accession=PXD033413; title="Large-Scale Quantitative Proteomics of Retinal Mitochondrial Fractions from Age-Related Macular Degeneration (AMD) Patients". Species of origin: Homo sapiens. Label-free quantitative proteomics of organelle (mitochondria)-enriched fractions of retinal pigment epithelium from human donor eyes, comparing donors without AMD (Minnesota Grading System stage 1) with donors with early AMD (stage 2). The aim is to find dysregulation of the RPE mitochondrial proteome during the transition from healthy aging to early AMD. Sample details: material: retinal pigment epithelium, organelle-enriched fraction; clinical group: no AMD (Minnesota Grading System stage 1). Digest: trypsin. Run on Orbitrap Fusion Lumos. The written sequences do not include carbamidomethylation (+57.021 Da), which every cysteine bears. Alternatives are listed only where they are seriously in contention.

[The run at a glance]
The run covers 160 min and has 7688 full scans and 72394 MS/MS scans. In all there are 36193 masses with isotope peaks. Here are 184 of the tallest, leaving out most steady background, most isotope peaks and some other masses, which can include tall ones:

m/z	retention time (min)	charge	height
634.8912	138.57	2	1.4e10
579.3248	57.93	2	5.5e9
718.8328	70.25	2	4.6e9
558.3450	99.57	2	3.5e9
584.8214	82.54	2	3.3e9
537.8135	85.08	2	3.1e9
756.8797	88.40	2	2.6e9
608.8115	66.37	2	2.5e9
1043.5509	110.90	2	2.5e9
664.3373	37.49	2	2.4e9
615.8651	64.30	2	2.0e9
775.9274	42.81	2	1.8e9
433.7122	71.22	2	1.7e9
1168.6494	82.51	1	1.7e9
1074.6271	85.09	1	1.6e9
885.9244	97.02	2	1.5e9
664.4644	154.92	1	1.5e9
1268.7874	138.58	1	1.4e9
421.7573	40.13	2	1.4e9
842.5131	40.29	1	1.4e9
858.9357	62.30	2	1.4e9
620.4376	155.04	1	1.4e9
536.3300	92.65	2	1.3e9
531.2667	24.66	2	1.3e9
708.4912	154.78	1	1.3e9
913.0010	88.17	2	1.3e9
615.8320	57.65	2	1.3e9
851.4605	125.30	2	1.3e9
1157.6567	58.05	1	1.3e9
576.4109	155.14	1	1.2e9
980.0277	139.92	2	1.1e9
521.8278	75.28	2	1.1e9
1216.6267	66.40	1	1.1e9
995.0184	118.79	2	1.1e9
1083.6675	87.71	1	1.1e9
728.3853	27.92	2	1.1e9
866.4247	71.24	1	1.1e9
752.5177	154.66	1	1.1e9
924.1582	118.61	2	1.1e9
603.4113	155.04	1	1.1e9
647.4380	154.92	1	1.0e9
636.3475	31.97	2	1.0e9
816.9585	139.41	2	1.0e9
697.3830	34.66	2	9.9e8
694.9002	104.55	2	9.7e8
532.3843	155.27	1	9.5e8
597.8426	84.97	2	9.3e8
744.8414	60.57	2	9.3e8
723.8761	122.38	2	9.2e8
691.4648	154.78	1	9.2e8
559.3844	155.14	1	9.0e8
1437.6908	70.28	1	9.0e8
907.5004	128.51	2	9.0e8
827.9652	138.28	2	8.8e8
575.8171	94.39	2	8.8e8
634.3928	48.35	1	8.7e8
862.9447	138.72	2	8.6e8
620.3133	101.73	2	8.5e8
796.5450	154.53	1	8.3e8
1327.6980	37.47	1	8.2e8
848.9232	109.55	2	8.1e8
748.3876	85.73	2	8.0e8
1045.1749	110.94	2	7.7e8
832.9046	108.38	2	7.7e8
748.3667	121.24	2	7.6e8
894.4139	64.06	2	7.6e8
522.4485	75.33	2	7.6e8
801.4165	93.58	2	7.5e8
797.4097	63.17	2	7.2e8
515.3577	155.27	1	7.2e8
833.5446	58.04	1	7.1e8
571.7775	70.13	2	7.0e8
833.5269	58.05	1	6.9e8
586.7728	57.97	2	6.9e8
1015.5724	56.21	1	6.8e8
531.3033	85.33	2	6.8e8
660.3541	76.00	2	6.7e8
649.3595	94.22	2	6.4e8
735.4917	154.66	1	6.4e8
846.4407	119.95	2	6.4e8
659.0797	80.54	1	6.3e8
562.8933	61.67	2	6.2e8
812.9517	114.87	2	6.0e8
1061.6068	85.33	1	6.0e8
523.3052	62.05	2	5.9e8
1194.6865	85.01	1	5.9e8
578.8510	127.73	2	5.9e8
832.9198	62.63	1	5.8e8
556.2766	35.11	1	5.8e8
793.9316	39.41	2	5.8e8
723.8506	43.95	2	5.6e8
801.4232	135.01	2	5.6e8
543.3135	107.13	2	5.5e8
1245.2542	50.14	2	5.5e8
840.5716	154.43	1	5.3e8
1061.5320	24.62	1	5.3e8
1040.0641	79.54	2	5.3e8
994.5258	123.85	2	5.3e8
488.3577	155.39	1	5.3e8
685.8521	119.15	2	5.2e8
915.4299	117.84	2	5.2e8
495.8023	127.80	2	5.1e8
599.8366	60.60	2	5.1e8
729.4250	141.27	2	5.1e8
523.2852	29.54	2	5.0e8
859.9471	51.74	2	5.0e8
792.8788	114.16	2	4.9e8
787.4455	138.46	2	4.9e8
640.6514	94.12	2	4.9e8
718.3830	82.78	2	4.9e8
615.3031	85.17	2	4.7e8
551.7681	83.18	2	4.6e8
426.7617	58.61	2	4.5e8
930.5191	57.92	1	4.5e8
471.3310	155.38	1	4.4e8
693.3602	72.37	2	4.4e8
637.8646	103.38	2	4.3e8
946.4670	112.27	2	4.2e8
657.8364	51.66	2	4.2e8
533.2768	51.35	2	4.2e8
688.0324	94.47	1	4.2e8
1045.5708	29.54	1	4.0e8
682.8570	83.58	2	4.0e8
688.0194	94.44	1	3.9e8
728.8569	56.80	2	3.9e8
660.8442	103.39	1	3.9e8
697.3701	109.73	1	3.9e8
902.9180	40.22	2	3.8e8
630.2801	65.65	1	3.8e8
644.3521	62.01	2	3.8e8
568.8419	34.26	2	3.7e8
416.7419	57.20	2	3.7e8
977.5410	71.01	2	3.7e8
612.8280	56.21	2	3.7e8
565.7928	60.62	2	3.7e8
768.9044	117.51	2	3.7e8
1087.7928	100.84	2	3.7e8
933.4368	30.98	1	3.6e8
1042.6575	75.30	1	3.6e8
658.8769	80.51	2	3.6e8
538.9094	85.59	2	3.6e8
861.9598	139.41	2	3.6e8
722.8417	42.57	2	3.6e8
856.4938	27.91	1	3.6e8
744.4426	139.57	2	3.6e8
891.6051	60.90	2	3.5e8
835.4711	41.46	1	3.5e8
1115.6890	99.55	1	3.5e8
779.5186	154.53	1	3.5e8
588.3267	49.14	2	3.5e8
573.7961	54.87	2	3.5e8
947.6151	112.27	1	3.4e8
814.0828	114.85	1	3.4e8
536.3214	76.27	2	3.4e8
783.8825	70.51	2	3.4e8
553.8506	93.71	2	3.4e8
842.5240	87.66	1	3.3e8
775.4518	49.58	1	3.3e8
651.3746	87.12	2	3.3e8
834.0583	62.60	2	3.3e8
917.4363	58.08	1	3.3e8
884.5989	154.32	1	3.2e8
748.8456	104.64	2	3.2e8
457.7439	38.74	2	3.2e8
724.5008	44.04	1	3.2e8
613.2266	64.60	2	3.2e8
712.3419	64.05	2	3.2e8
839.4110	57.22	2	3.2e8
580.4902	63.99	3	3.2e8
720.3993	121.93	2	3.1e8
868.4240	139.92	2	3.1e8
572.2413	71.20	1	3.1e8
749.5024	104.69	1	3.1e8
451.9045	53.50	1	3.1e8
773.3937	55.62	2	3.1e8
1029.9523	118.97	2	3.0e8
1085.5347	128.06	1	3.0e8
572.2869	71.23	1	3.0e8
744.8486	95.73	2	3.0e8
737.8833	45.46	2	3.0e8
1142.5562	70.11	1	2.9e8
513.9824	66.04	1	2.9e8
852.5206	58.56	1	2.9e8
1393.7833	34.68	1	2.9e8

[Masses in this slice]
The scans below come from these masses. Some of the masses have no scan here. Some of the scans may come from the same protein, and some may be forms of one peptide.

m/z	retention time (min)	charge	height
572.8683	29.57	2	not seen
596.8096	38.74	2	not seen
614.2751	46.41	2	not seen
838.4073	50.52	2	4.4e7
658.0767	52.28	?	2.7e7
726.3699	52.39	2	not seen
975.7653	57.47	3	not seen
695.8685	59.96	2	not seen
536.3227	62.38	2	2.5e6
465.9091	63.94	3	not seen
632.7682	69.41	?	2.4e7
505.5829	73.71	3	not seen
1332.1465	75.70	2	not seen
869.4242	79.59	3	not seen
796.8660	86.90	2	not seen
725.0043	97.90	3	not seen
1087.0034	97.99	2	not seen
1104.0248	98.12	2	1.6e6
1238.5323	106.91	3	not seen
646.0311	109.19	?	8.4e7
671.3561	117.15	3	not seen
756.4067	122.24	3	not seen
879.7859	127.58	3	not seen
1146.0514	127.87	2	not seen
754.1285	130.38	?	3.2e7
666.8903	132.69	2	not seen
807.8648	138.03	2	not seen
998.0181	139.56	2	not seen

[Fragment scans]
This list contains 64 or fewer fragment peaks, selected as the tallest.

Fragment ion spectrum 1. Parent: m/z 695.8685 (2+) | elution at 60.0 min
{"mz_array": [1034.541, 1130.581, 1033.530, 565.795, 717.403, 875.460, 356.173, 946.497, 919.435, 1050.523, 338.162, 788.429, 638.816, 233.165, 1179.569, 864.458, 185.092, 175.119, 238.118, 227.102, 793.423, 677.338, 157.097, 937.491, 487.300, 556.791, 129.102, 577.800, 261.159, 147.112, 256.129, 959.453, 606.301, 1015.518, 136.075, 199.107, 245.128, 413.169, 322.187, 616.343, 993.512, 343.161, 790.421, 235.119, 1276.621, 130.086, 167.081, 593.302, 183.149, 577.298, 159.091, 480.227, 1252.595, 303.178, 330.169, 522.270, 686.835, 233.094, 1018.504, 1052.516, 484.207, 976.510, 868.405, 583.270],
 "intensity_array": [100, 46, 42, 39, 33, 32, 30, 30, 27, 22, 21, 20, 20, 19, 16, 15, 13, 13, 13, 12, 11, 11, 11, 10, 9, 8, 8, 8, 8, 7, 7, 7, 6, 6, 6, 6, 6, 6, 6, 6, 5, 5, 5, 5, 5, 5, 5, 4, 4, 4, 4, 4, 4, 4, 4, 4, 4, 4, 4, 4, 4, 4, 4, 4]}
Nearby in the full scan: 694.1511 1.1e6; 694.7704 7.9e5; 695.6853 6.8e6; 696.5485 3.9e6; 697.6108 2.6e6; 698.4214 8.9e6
First choice: LFPSASATEAIQR
Confidence in the match: 0.99
Ion assignments:
| m/z | ion |
|---|---|
| 175.12 | y1 |
| 233.17 | a2 |
| 238.12 | internal-PSA-H2O |
| 256.13 | internal-PSA |
| 261.16 | b2 |
| 303.18 | y2 |
| 343.16 | internal-PSAS |
| 487.30 | y4 |
| 556.79 | y11-H2O^2 |
| 565.80 | y11^2 |
| 616.34 | y5 |
| 788.43 | y7 |
| 875.46 | y8 |
| 946.50 | y9 |
| 1015.52 | y10-H2O |
| 1033.53 | y10 |
| 1130.58 | y11 |
Likely also present: IPEGEAVTAAEFR, 2+, precursor 695.35. Ions: y2 322.19, y4 522.27, y5 593.30, y7 793.42, y8 864.46, y10 1050.52, y11 1179.57, y12 1276.62

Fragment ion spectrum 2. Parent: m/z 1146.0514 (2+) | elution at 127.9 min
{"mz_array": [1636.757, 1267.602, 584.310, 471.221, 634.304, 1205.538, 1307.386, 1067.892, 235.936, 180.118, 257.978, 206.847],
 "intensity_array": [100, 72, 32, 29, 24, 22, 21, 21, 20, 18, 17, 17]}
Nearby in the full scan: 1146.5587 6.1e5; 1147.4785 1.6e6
First choice: DLQNLAPGTNPPFMTFDGEVK
Confidence in the match: 0.60
Also possible: another sequence or form (prob. 0.40)
Ion assignments:
| m/z | ion |
|---|---|
| 471.22 | b4 |
| 584.31 | b5 |
| 634.30 | y11^2 |
| 1267.60 | y11 |
| 1636.76 | y15 |

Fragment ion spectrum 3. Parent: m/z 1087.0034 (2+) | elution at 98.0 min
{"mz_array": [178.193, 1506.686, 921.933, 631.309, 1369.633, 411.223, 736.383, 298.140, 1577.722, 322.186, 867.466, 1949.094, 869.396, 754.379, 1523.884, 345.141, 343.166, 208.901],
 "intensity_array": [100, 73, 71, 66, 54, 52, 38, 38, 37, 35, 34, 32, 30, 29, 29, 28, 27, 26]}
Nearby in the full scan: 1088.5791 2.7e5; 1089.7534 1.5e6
First choice: CLGPPAAHSLSEEMELEFR
Confidence in the match: 0.90
Ion assignments:
| m/z | ion |
|---|---|
| 322.19 | y2 |
| 921.93 | y16^2 |
| 1369.63 | y11 |
| 1506.69 | y12 |
| 1577.72 | y13 |

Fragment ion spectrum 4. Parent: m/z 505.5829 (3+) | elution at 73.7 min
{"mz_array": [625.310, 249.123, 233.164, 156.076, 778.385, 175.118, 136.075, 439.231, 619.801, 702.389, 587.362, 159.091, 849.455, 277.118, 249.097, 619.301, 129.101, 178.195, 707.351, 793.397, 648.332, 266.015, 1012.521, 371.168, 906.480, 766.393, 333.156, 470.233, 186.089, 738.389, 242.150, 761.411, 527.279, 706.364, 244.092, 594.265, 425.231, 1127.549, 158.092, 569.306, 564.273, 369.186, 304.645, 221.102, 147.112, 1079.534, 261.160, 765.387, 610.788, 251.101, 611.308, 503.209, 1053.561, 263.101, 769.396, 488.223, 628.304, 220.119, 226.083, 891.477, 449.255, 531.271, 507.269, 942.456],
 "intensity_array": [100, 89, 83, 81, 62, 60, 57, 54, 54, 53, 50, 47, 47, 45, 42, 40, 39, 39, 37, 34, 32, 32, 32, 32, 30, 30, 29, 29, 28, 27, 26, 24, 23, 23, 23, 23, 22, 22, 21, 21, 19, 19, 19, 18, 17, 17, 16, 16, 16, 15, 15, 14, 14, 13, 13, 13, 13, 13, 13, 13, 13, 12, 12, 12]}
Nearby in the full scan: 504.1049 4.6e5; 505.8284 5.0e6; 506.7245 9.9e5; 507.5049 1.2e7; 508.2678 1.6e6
First choice: FENAFLSHVVSQH
Confidence in the match: 0.99
Ion assignments:
| m/z | ion |
|---|---|
| 156.08 | y1 |
| 186.09 | y3^2 |
| 249.12 | a2 |
| 277.12 | b2 |
| 333.16 | internal-NAF |
| 371.17 | y3 |
| 470.23 | y4 |
| 527.28 | y9^2 |
| 569.31 | y5 |
| 611.31 | y11-NH3^2 |
| 706.36 | y6 |
| 793.40 | y7 |
| 906.48 | y8 |
| 1053.56 | y9 |
| 1127.55 | b10-NH3 |

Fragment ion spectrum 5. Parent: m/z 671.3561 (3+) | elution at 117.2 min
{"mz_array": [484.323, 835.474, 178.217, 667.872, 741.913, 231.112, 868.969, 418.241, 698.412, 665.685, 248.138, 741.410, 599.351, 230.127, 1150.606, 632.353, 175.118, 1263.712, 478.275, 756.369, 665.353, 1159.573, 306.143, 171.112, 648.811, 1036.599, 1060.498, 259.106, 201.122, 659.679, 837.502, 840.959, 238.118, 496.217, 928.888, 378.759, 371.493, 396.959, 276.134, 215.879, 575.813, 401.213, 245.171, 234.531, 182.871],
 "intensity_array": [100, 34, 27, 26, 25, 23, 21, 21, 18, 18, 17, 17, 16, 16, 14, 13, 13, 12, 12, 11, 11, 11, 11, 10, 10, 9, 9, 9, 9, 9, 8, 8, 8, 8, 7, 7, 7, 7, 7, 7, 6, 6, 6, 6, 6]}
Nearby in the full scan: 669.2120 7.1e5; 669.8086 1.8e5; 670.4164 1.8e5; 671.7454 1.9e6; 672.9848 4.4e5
First choice: QFGPTFALDTVHVDPVIR
Confidence in the match: 0.99
Ion assignments:
| m/z | ion |
|---|---|
| 175.12 | y1 |
| 201.12 | internal-TV |
| 248.14 | a2 |
| 259.11 | b2-NH3 |
| 276.13 | b2 |
| 418.24 | y7^2 |
| 484.32 | y4 |
| 575.81 | y10^2 |
| 599.35 | y5 |
| 632.35 | y11^2 |
| 648.81 | b12-H2O^2 |
| 665.35 | p-H2O^3 |
| 665.69 | p-NH3^3 |
| 667.87 | y12^2 |
| 698.41 | y6 |
| 741.41 | y13^2 |
| 741.91 | y13^2 isotope |
| 756.37 | b14-NH3^2 |
| 835.47 | y7 |
| 868.97 | y16^2 |
| 1060.50 | b10-H2O |
| 1150.61 | y10 |
| 1159.57 | b11-H2O |
| 1263.71 | y11 |

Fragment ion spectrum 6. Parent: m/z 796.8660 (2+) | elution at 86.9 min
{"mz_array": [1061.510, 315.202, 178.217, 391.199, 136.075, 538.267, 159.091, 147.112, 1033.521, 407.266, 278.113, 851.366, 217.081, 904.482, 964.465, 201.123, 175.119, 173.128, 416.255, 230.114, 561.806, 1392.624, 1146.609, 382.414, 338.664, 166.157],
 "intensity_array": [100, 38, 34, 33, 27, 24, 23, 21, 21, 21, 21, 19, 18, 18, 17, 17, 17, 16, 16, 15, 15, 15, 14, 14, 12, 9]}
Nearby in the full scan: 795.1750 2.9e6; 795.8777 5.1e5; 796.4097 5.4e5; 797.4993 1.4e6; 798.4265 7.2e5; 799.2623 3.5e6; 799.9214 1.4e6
First choice: ISDDTPLEMMTSPR
Confidence in the match: 0.90
Ion assignments:
| m/z | ion |
|---|---|
| 173.13 | a2 |
| 175.12 | y1 |
| 201.12 | b2 |
| 851.37 | y7 |
| 964.47 | y8 |
| 1061.51 | y9 |
| 1392.62 | y12 |

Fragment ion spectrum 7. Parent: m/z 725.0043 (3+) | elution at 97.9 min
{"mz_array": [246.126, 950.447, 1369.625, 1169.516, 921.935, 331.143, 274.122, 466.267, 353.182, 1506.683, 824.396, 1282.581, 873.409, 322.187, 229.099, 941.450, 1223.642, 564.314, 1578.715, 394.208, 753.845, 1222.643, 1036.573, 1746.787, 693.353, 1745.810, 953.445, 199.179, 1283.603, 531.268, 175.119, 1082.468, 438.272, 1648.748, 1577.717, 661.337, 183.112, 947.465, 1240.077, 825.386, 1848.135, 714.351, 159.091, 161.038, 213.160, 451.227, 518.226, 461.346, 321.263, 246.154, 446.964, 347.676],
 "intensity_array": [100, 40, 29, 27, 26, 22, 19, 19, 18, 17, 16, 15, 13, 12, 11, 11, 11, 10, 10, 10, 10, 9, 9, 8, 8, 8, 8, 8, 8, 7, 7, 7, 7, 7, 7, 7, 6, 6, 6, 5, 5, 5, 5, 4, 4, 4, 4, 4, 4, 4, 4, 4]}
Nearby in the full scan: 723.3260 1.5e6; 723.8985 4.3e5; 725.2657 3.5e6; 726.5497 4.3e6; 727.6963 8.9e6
Same neutral mass as scan 3, at another charge and at about the same time. Recurring here: scan 3's y2, y11, y12, y13 and y16^2.
First choice: CLGPPAAHSLSEEMELEFR
Confidence in the match: 0.99
Ion assignments:
| m/z | ion |
|---|---|
| 175.12 | y1 |
| 246.13 | a2 |
| 274.12 | b2 |
| 322.19 | y2 |
| 331.14 | b3 |
| 451.23 | y3 |
| 564.31 | y4 |
| 693.35 | y5 |
| 753.85 | y12^2 |
| 824.40 | y6 |
| 873.41 | y15^2 |
| 921.94 | y16^2 |
| 941.45 | y17-H2O^2 |
| 950.45 | y17^2 |
| 953.45 | y7 |
| 1082.47 | y8 |
| 1169.52 | y9 |
| 1282.58 | y10 |
| 1369.63 | y11 |
| 1506.68 | y12 |
| 1577.72 | y13 |
| 1578.72 | y13 isotope |
| 1648.75 | y14 |
| 1745.81 | y15 |

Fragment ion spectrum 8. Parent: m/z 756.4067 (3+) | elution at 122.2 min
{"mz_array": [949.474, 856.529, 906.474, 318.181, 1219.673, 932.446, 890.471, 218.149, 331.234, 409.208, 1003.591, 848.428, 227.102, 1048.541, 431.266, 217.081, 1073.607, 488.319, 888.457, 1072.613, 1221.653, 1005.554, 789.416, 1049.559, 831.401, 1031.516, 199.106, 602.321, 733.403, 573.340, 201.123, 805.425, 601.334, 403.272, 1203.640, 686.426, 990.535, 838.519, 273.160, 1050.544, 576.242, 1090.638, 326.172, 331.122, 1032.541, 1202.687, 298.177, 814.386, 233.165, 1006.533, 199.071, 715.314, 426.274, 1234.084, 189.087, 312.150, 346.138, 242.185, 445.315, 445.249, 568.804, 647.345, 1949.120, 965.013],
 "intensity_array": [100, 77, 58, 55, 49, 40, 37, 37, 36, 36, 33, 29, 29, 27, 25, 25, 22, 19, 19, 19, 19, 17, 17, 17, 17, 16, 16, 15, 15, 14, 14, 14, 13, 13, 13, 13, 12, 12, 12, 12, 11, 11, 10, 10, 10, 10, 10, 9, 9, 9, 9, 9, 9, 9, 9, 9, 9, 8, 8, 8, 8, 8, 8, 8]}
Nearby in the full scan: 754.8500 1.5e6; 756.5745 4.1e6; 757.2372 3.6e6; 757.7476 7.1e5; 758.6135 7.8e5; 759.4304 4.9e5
First choice: GLFIKPTVFSEVTDNMR(cit)IAK
Confidence in the match: 0.90
Ion assignments:
| m/z | ion |
|---|---|
| 189.09 | internal-SE-CO |
| 199.07 | internal-SE-H2O |
| 199.11 | internal-PT |
| 201.12 | y2-NH3 |
| 217.08 | internal-SE |
| 218.15 | y2 |
| 242.19 | internal-IK |
| 298.18 | internal-PTV |
| 318.18 | b3 |
| 331.12 | internal-TDN |
| 331.23 | y3 |
| 403.27 | a4 |
| 426.27 | internal-KPTV |
| 431.27 | b4 |
| 488.32 | y4 |
| 601.33 | b11-H2O^2 |
| 733.40 | y6 |
| 831.40 | y7-NH3 |
| 838.52 | b8-H2O |
| 848.43 | y7 |
| 856.53 | b8 |
| 932.45 | y8-NH3 |
| 949.47 | y8 |
| 1003.59 | b9 |
| 1031.52 | y9-NH3 |
| 1048.54 | y9 |
| 1072.61 | b10-H2O |
| 1073.61 | b10-NH3 |
| 1090.64 | b10 |
| 1219.67 | b11 |

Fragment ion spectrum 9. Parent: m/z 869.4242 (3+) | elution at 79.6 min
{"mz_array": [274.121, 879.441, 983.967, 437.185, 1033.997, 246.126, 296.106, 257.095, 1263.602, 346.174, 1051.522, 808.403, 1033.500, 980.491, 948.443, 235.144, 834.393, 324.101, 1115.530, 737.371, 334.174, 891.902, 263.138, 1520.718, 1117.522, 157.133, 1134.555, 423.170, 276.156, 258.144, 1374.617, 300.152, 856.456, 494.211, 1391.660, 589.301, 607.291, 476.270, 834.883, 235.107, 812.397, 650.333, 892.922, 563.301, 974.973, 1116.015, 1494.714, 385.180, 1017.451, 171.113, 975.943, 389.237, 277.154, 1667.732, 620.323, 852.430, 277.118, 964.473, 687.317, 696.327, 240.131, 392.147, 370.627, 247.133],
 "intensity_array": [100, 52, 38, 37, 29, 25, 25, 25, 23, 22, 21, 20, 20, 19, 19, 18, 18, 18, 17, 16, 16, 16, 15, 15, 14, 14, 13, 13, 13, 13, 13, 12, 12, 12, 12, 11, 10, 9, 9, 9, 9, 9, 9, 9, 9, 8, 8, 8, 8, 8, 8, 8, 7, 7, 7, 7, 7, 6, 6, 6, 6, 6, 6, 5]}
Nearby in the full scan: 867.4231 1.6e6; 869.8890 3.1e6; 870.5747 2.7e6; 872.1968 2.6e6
First choice: no confident match

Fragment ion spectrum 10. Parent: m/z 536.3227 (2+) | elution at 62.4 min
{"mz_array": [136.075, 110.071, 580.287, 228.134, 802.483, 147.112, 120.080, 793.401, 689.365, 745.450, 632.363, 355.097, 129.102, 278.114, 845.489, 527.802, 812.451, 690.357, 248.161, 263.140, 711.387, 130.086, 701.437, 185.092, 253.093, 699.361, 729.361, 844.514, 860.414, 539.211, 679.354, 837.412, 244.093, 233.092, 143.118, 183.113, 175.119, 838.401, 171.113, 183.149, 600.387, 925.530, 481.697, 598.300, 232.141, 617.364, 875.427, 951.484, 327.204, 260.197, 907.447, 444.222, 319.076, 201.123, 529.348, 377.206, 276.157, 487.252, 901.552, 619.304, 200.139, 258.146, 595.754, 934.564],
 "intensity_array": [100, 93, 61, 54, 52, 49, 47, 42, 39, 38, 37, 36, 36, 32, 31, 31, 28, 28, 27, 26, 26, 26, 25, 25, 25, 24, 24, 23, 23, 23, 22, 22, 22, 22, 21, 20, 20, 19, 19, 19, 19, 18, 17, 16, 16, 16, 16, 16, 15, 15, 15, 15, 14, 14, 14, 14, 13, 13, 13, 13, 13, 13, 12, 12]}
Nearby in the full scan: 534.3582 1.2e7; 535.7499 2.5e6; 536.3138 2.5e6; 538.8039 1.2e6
First choice: LNVIAESVVK
Confidence in the match: 0.90
Ion assignments:
| m/z | ion |
|---|---|
| 129.10 | y1-H2O |
| 130.09 | y1-NH3 |
| 147.11 | y1 |
| 200.14 | a2 |
| 228.13 | b2 |
| 327.20 | b3 |
| 527.80 | p-NH3^2 |
| 632.36 | y6 |
| 745.45 | y7 |
| 844.51 | y8 |
| 925.53 | b9 |
Likely also present: GLVTTAIIQR, 2+, precursor 536.33. Ions: b2 171.11, y1 175.12, y4 529.35, y5 600.39, y7 802.48, y8 901.55

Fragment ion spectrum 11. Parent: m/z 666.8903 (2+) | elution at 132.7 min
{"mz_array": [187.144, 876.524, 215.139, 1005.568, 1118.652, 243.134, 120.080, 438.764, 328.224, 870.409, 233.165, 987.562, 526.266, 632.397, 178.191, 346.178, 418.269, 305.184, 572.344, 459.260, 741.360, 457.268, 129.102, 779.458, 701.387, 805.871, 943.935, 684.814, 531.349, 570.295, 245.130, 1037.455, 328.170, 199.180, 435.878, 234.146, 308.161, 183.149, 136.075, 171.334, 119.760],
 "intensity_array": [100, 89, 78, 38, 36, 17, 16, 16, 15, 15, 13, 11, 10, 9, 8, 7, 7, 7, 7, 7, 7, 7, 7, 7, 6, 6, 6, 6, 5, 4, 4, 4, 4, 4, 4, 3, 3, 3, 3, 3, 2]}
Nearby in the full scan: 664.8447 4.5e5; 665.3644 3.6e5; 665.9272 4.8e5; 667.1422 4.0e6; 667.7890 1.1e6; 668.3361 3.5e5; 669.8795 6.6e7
First choice: TLIEPFTLLASK
Confidence in the match: 0.99
Ion assignments:
| m/z | ion |
|---|---|
| 120.08 | imm. F |
| 129.10 | y1-H2O |
| 187.14 | a2 |
| 215.14 | b2 |
| 234.15 | y2 |
| 243.13 | internal-IE |
| 245.13 | internal-PF |
| 305.18 | y3 |
| 328.22 | b3 |
| 346.18 | internal-PFT |
| 418.27 | y4 |
| 438.76 | y8^2 |
| 457.27 | b4 |
| 459.26 | internal-PFTL |
| 531.35 | y5 |
| 572.34 | internal-PFTLL |
| 632.40 | y6 |
| 701.39 | b6 |
| 779.46 | y7 |
| 876.52 | y8 |
| 987.56 | y9-H2O |
| 1005.57 | y9 |
| 1118.65 | y10 |

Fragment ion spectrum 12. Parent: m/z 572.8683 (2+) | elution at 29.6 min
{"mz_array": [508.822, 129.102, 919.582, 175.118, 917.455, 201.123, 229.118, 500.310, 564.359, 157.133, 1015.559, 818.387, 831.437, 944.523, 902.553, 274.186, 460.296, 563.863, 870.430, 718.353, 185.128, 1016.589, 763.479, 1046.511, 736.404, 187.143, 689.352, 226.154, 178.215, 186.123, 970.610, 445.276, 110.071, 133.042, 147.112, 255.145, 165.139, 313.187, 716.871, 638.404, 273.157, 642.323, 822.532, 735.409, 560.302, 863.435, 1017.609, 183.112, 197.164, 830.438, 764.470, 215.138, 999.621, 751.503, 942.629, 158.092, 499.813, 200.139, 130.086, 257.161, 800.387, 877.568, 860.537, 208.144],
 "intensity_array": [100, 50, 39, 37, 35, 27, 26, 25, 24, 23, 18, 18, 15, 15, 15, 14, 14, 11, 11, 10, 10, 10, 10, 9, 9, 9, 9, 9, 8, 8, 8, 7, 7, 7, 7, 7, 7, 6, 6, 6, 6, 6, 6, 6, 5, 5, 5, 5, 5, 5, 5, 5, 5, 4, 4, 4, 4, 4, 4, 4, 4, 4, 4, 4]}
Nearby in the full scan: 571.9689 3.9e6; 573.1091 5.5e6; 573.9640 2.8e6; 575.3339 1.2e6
First choice: KPPALPRPIR
Confidence in the match: 0.99
Ion assignments:
| m/z | ion |
|---|---|
| 158.09 | y1-NH3 |
| 175.12 | y1 |
| 208.14 | b2-H2O |
| 226.15 | b2 |
| 460.30 | y8^2 |
| 500.31 | y9-NH3^2 |
| 508.82 | y9^2 |
| 563.86 | p-H2O^2 |
| 564.36 | p-NH3^2 |
| 638.40 | y5 |
| 751.50 | y6 |
| 822.53 | y7 |
| 902.55 | y8-NH3 |
| 919.58 | y8 |
| 942.63 | a9 |
| 970.61 | b9 |
| 999.62 | y9-NH3 |

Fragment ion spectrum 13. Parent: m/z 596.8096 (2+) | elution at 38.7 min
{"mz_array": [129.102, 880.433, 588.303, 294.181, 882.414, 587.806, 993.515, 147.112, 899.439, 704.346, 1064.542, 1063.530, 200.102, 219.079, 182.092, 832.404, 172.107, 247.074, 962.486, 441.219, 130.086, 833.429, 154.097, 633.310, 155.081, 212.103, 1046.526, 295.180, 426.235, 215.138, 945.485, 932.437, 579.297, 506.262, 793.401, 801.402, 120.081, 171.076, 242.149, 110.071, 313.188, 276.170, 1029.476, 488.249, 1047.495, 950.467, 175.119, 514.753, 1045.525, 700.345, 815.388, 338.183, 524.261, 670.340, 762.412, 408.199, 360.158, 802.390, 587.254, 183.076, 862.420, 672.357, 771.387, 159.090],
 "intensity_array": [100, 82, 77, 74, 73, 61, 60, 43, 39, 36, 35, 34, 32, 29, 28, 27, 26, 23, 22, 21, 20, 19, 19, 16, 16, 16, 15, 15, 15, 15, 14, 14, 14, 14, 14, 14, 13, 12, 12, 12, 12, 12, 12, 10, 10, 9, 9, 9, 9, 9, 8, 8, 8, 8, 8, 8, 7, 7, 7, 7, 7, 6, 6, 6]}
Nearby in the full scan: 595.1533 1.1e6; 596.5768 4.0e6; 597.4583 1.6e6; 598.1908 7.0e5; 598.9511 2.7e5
First choice: QAISMRPDFK
Confidence in the match: 0.99
Ion assignments:
| m/z | ion |
|---|---|
| 120.08 | imm. F |
| 129.10 | y1-H2O |
| 130.09 | y1-NH3 |
| 147.11 | y1 |
| 172.11 | a2 |
| 182.09 | b2-H2O |
| 183.08 | b2-NH3 |
| 200.10 | b2 |
| 219.08 | internal-SM |
| 276.17 | y2-H2O |
| 294.18 | y2 |
| 295.18 | b3-H2O |
| 313.19 | b3 |
| 360.16 | internal-PDF |
| 441.22 | b8-H2O^2 |
| 488.25 | y4-H2O |
| 506.26 | y4 |
| 514.75 | b9-H2O^2 |
| 524.26 | y9-NH3^2 |
| 587.81 | p-H2O^2 |
| 588.30 | p-NH3^2 |
| 670.34 | b6-NH3 |
| 793.40 | y6 |
| 862.42 | y7-H2O |
| 880.43 | y7 |
| 882.41 | b8-NH3 |
| 899.44 | b8 |
| 993.52 | y8 |
| 1029.48 | b9-NH3 |
| 1064.54 | y9 |

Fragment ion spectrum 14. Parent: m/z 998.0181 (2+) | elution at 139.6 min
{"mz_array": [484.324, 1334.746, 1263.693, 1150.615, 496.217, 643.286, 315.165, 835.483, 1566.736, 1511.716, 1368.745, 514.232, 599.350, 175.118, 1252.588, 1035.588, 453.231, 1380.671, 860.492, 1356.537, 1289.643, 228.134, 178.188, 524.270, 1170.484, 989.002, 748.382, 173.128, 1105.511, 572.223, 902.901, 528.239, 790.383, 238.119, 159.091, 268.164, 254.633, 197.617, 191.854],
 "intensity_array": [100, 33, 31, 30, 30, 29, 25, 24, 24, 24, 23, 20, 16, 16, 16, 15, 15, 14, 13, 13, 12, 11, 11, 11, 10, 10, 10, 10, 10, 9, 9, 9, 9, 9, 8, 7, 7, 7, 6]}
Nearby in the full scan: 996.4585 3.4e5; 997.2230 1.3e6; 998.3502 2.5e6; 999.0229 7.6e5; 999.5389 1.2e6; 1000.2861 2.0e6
Compared with scan 5, this peptide measures about 17.02 Da lighter. The peaks in common include scan 5's y1, y4, y5, y7, y10 and y11.
First choice: (pyro)-QFGPTFALDTVHVDPVIR
Confidence in the match: 0.99
Ion assignments:
| m/z | ion |
|---|---|
| 175.12 | y1 |
| 484.32 | y4 |
| 496.22 | b5-H2O |
| 514.23 | b5 |
| 599.35 | y5 |
| 643.29 | b6-H2O |
| 835.48 | y7 |
| 989.00 | p-H2O^2 |
| 1035.59 | y9 |
| 1150.62 | y10 |
| 1263.69 | y11 |
| 1334.75 | y12 |
| 1511.72 | b14 |

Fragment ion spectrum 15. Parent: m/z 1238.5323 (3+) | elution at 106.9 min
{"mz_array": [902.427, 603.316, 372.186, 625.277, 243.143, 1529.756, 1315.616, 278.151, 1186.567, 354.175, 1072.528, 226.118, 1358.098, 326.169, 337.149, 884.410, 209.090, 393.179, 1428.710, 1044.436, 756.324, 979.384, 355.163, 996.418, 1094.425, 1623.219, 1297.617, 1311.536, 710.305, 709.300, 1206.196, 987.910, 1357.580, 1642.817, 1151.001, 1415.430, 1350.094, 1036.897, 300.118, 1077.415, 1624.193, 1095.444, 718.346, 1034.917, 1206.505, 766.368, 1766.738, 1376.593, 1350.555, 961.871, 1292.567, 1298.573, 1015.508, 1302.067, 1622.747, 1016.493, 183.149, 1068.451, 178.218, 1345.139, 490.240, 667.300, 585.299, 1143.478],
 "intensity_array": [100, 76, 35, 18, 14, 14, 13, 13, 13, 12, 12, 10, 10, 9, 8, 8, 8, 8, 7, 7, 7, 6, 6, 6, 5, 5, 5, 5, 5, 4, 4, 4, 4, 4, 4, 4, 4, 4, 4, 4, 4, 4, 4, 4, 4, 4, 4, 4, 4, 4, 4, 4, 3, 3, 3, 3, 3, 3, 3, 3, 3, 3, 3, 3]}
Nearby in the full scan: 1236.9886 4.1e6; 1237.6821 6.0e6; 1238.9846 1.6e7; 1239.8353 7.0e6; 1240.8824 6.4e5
First choice: NKEPS(ph)EVDDAEDKCENMITIENGIPSDPLDMK
Confidence in the match: 0.95
Ion assignments:
| m/z | ion |
|---|---|
| 226.12 | b2-NH3 |
| 243.14 | b2 |
| 278.15 | y2 |
| 300.12 | internal-PSD |
| 326.17 | internal-DPL |
| 354.18 | b3-H2O |
| 355.16 | b3-NH3 |
| 372.19 | b3 |
| 393.18 | y3 |
| 585.30 | y5-H2O |
| 603.32 | y5 |
| 625.28 | internal-PSDPLD |
| 667.30 | b6-H3PO4 |
| 718.35 | y6 |
| 766.37 | b7-H3PO4 |
| 884.41 | y8-H2O |
| 902.43 | y8 |
| 961.87 | b16-H2O^2 |
| 979.38 | b8 |
| 996.42 | b9-H3PO4 |
| 1015.51 | y9 |
| 1072.53 | y10 |
| 1094.43 | b9 |
| 1151.00 | b20-H3PO4^2 |
| 1186.57 | y11 |
| 1297.62 | y12-H2O |
| 1298.57 | y12-NH3 |
| 1302.07 | y23-NH3^2 |
| 1311.54 | b12-H3PO4 |
| 1315.62 | y12 |
| 1357.58 | b24-H3PO4^2 |
| 1428.71 | y13 |
| 1529.76 | y14 |
| 1622.75 | y29-H3PO4^2 |
| 1642.82 | y15 |

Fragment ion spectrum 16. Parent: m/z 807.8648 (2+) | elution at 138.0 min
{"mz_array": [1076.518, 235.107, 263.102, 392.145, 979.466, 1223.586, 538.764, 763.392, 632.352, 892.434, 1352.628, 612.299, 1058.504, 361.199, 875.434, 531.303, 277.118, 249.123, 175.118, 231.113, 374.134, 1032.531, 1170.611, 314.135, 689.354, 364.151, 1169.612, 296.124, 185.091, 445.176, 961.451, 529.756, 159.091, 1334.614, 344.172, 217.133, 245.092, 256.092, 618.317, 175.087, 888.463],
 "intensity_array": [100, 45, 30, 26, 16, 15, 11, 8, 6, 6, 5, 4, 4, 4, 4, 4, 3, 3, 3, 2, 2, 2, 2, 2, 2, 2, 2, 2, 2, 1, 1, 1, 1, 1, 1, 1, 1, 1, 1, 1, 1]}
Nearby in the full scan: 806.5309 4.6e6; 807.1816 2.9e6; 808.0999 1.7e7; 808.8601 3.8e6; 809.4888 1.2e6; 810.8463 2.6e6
First choice: DFEFPSEMTGIWR
Confidence in the match: 0.99
Ion assignments:
| m/z | ion |
|---|---|
| 159.09 | imm. W |
| 175.12 | y1 |
| 185.09 | internal-PS |
| 235.11 | a2 |
| 245.09 | b2-H2O |
| 249.12 | internal-FE-CO |
| 263.10 | b2 |
| 277.12 | internal-FE |
| 296.12 | internal-PSE-H2O |
| 314.14 | internal-PSE |
| 344.17 | y2-NH3 |
| 361.20 | y2 |
| 364.15 | a3 |
| 374.13 | b3-H2O |
| 392.15 | b3 |
| 445.18 | internal-PSEM |
| 529.76 | y9-H2O^2 |
| 531.30 | y4 |
| 538.76 | y9^2 |
| 612.30 | y10^2 |
| 632.35 | y5 |
| 763.39 | y6 |
| 892.43 | y7 |
| 961.45 | y8-H2O |
| 979.47 | y8 |
| 1058.50 | y9-H2O |
| 1076.52 | y9 |
| 1223.59 | y10 |
| 1334.61 | y11-H2O |
| 1352.63 | y11 |

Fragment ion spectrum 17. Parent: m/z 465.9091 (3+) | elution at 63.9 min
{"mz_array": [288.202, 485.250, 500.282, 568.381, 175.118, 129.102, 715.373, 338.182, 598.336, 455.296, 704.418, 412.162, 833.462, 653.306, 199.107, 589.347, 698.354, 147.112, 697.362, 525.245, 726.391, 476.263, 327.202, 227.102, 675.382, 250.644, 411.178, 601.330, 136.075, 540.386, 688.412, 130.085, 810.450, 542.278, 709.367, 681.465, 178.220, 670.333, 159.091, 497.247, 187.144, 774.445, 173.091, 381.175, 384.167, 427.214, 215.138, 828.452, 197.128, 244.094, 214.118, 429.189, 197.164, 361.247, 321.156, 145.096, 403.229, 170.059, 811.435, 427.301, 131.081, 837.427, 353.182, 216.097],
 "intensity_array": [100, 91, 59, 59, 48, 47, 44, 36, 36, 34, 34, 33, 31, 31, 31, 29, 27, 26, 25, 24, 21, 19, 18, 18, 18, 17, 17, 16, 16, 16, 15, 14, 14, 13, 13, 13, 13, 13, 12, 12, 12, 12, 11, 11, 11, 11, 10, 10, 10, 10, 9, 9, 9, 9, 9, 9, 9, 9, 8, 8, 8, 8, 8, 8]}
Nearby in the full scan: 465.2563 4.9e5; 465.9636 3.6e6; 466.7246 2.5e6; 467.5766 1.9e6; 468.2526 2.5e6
First choice: QYHLQQLFYR
Confidence in the match: 0.99
Ion assignments:
| m/z | ion |
|---|---|
| 136.08 | imm. Y |
| 175.12 | y1 |
| 321.16 | y2-NH3 |
| 338.18 | y2 |
| 411.18 | b3-H2O |
| 412.16 | b3-NH3 |
| 429.19 | b3 |
| 485.25 | y3 |
| 525.25 | b4-NH3 |
| 542.28 | b4 |
| 598.34 | y4 |
| 653.31 | b5-NH3 |
| 670.33 | b5 |
| 709.37 | y5-NH3 |
| 726.39 | y5 |
| 837.43 | y6-NH3 |

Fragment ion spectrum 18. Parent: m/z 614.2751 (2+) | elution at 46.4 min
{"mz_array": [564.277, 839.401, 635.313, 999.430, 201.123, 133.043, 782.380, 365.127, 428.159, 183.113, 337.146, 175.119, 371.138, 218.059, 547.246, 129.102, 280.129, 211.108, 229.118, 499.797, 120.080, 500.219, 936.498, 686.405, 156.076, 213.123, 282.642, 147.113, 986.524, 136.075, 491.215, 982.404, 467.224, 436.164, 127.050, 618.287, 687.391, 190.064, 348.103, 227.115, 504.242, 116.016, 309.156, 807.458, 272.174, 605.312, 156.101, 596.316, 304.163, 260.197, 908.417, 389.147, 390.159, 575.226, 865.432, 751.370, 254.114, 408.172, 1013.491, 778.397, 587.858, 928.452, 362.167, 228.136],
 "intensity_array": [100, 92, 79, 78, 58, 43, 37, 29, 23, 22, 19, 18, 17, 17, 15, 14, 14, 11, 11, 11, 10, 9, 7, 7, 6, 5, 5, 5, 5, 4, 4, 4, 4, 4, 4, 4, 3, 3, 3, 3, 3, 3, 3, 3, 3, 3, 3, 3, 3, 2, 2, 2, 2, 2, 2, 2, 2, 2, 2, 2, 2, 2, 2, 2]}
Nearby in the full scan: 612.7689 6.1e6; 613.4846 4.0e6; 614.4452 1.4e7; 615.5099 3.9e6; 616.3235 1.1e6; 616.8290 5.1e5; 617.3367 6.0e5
First choice: EVCGFAPYER
Confidence in the match: 0.99
Ion assignments:
| m/z | ion |
|---|---|
| 120.08 | imm. F |
| 133.04 | imm. C(cam) |
| 136.08 | imm. Y |
| 175.12 | y1 |
| 190.06 | internal-CG-CO |
| 201.12 | a2 |
| 211.11 | b2-H2O |
| 218.06 | internal-CG |
| 229.12 | b2 |
| 304.16 | y2 |
| 309.16 | y5-H2O^2 |
| 365.13 | internal-CGF |
| 371.14 | b3-H2O |
| 389.15 | b3 |
| 428.16 | b4-H2O |
| 436.16 | internal-CGFA |
| 467.22 | y3 |
| 491.22 | y8-H2O^2 |
| 500.22 | y8^2 |
| 547.25 | y4-NH3 |
| 564.28 | y4 |
| 575.23 | b5-H2O |
| 618.29 | y5-NH3 |
| 635.31 | y5 |
| 782.38 | y6 |
| 839.40 | y7 |
| 982.40 | y8-NH3 |
| 999.43 | y8 |

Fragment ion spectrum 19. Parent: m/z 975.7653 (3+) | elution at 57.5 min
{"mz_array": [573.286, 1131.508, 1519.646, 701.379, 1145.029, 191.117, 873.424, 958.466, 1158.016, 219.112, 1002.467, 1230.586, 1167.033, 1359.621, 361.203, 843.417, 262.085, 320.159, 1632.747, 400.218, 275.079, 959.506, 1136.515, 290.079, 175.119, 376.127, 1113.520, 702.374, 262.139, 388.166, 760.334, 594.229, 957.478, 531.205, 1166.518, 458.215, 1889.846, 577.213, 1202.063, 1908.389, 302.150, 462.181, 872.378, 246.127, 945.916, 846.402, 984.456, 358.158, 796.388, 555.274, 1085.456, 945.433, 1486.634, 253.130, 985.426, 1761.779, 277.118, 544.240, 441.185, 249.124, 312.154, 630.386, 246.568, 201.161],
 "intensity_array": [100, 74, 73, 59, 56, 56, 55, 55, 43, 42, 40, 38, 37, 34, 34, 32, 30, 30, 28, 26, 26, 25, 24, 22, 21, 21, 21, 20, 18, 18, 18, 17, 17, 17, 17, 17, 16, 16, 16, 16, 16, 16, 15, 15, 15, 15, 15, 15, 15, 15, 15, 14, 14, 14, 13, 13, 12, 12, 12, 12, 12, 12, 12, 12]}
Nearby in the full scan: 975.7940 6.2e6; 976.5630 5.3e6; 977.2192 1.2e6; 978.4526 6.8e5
First choice: FATCNPSTR(cit)EQICEVEEGDKPDVDK
Confidence in the match: 0.99
Ion assignments:
| m/z | ion |
|---|---|
| 191.12 | a2 |
| 219.11 | b2 |
| 262.09 | internal-TC |
| 262.14 | y2 |
| 275.08 | internal-CN |
| 290.08 | internal-CE |
| 302.15 | b3-H2O |
| 312.15 | internal-PDV |
| 320.16 | b3 |
| 358.16 | internal-EVE |
| 361.20 | y3 |
| 376.13 | internal-TCN |
| 458.22 | y4-H2O |
| 462.18 | b4-H2O |
| 555.27 | y5-H2O |
| 573.29 | y5 |
| 577.21 | b5-NH3 |
| 594.23 | b5 |
| 701.38 | y6 |
| 760.33 | y13^2 |
| 872.38 | y15-NH3^2 |
| 873.42 | y8 |
| 945.43 | y16^2 |
| 984.46 | y9-H2O |
| 985.43 | y9-NH3 |
| 1002.47 | y9 |
| 1113.52 | y10-H2O |
| 1131.51 | y10 |
| 1158.02 | y20-NH3^2 |
| 1166.52 | y20^2 |
| 1230.59 | y11 |
| 1359.62 | y12 |
| 1519.65 | y13 |
| 1632.75 | y14 |
| 1889.85 | y16 |

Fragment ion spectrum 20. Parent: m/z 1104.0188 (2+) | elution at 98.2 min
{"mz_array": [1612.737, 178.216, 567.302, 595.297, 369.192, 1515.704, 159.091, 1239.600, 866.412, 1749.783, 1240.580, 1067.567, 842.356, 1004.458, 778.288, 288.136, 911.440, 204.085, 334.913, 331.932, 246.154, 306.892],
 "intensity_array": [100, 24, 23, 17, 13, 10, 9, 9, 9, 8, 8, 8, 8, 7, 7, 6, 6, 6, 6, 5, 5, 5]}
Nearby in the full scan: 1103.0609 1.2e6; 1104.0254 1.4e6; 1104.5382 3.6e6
First choice: VTWAHPEFGQVLASCSFDR
Confidence in the match: 0.90
Ion assignments:
| m/z | ion |
|---|---|
| 159.09 | imm. W |
| 288.14 | internal-TW |
| 369.19 | b3-H2O |
| 567.30 | a5 |
| 595.30 | b5 |
| 842.36 | y7 |
| 866.41 | y15-H2O^2 |
| 1239.60 | y11 |
| 1515.70 | y13 |
| 1612.74 | y14 |
| 1749.78 | y15 |

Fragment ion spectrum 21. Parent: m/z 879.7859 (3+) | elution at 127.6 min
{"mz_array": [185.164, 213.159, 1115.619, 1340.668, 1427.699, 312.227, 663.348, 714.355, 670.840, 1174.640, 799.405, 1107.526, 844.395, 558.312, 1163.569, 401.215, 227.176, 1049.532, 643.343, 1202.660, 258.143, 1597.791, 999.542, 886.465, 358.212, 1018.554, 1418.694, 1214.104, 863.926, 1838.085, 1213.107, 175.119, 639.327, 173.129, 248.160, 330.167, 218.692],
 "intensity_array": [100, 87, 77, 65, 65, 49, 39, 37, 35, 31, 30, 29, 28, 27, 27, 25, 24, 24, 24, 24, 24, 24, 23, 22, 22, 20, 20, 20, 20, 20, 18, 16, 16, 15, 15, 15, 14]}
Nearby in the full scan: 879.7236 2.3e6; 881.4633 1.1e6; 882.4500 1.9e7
First choice: LVVLDEELEGISPDELKDELPER
Confidence in the match: 0.99
Ion assignments:
| m/z | ion |
|---|---|
| 175.12 | y1 |
| 185.16 | a2 |
| 213.16 | b2 |
| 258.14 | internal-GIS |
| 312.23 | b3 |
| 401.22 | y3 |
| 643.34 | y5 |
| 670.84 | y11^2 |
| 714.36 | y12^2 |
| 799.41 | y14^2 |
| 863.93 | y15^2 |
| 886.47 | y7 |
| 999.54 | y8 |
| 1049.53 | y18^2 |
| 1163.57 | y20^2 |
| 1213.11 | y21^2 |
| 1340.67 | y11 |
| 1427.70 | y12 |
| 1597.79 | y14 |

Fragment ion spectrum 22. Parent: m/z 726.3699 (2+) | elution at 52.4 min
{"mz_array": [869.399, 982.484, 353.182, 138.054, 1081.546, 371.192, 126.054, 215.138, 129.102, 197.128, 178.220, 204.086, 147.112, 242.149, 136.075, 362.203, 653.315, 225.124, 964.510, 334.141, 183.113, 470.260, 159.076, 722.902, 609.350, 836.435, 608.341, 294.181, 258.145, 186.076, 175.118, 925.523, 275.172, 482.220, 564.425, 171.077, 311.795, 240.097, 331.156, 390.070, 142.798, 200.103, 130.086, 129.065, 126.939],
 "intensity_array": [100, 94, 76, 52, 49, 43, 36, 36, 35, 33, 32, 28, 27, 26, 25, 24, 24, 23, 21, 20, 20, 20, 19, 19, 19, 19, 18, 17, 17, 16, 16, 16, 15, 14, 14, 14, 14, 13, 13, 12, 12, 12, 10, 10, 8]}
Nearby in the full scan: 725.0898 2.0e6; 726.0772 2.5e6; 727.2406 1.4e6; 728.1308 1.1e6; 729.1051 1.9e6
First choice: ELQVLSEQYSQK
Confidence in the match: 0.99
Ion assignments:
| m/z | ion |
|---|---|
| 129.10 | y1-H2O |
| 130.09 | y1-NH3 |
| 136.08 | imm. Y |
| 147.11 | y1 |
| 215.14 | a2 |
| 225.12 | b2-H2O |
| 242.15 | internal-LQ |
| 258.15 | y2-NH3 |
| 275.17 | y2 |
| 353.18 | b3-H2O |
| 362.20 | y3 |
| 371.19 | b3 |
| 470.26 | b4 |
| 869.40 | y7 |
| 982.48 | y8 |
| 1081.55 | y9 |

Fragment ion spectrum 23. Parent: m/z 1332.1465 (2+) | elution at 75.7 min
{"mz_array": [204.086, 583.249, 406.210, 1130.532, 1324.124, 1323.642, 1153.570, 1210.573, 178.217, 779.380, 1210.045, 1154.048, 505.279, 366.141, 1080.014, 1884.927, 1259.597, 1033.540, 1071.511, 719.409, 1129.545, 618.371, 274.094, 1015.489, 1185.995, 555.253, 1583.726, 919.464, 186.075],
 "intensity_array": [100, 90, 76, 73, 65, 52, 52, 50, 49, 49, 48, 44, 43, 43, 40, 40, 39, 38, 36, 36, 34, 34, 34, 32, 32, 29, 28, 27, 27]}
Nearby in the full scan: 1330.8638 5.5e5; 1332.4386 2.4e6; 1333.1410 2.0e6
First choice: KDDSHPVHVDNCILNAETLVCVK
Confidence in the match: 0.90
Ion assignments:
| m/z | ion |
|---|---|
| 406.21 | y3 |
| 505.28 | y4 |
| 555.25 | a5 |
| 583.25 | b5 |
| 618.37 | y5 |
| 719.41 | y6 |
| 779.38 | b7 |
| 1015.49 | b9 |
| 1033.54 | y9 |
| 1071.51 | b19-NH3^2 |
| 1080.01 | b19^2 |
| 1129.55 | b20^2 |
| 1130.53 | b10 |
| 1210.57 | y21^2 |
| 1259.60 | y22-NH3^2 |
| 1323.64 | p-NH3^2 |
| 1884.93 | y16 |

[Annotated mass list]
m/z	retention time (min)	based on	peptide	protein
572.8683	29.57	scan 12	KPPALPRPIR	ALDH1A3
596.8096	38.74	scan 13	QAISMRPDFK	TMTC3
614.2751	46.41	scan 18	EVCGFAPYER	RPL36
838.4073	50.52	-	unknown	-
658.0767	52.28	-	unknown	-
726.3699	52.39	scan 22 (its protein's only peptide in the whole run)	ELQVLSEQYSQK	TRIOBP (rests on one peptide)
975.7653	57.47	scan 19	FATCNPSTR(cit)EQICEVEEGDKPDVDK	ALDH1A3
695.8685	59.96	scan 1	LFPSASATEAIQR	NLRX1
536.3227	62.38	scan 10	LNVIAESVVK	FIG4
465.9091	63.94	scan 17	QYHLQQLFYR	SLC39A6
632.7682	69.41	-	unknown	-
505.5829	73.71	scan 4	FENAFLSHVVSQH	ATP5F1A
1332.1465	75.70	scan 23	KDDSHPVHVDNCILNAETLVCVK	P3H1
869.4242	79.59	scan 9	unknown	-
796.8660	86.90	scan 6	ISDDTPLEMMTSPR	BCAS3
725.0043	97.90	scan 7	CLGPPAAHSLSEEMELEFR	P3H1
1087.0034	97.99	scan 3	CLGPPAAHSLSEEMELEFR	P3H1
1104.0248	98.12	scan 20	VTWAHPEFGQVLASCSFDR	SEH1L
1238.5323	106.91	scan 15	NKEPS(ph)EVDDAEDKCENMITIENGIPSDPLDMK	CLTRN
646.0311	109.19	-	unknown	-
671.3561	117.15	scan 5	QFGPTFALDTVHVDPVIR	NLRX1
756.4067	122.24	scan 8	GLFIKPTVFSEVTDNMR(cit)IAK	ALDH1A3
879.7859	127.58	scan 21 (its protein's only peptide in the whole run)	LVVLDEELEGISPDELKDELPER	GMFB (rests on one peptide)
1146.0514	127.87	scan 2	DLQNLAPGTNPPFMTFDGEVK (uncertain)	CLIC6, if the peptide is right
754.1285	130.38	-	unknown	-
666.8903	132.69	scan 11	TLIEPFTLLASK	NKIRAS1
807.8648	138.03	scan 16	DFEFPSEMTGIWR	CLIC6
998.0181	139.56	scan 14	(pyro)-QFGPTFALDTVHVDPVIR	NLRX1

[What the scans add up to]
- Scans 1, 5 and 14: 2 peptides of NLR family member X1 (NLRX1, Q86UT6). These scans cover residues 69-81 and 99-116 of its 975 residues.
- Scans 3, 7 and 23: 2 peptides of Prolyl 3-hydroxylase 1 (P3H1, Q32P28). These scans cover residues 123-141 and 580-602 of its 736 residues.
- Scans 8, 12 and 19: 3 peptides of Retinaldehyde dehydrogenase 3 (ALDH1A3, P47895). These scans cover residues 16-25, 49-73 and 390-409 of its 512 residues.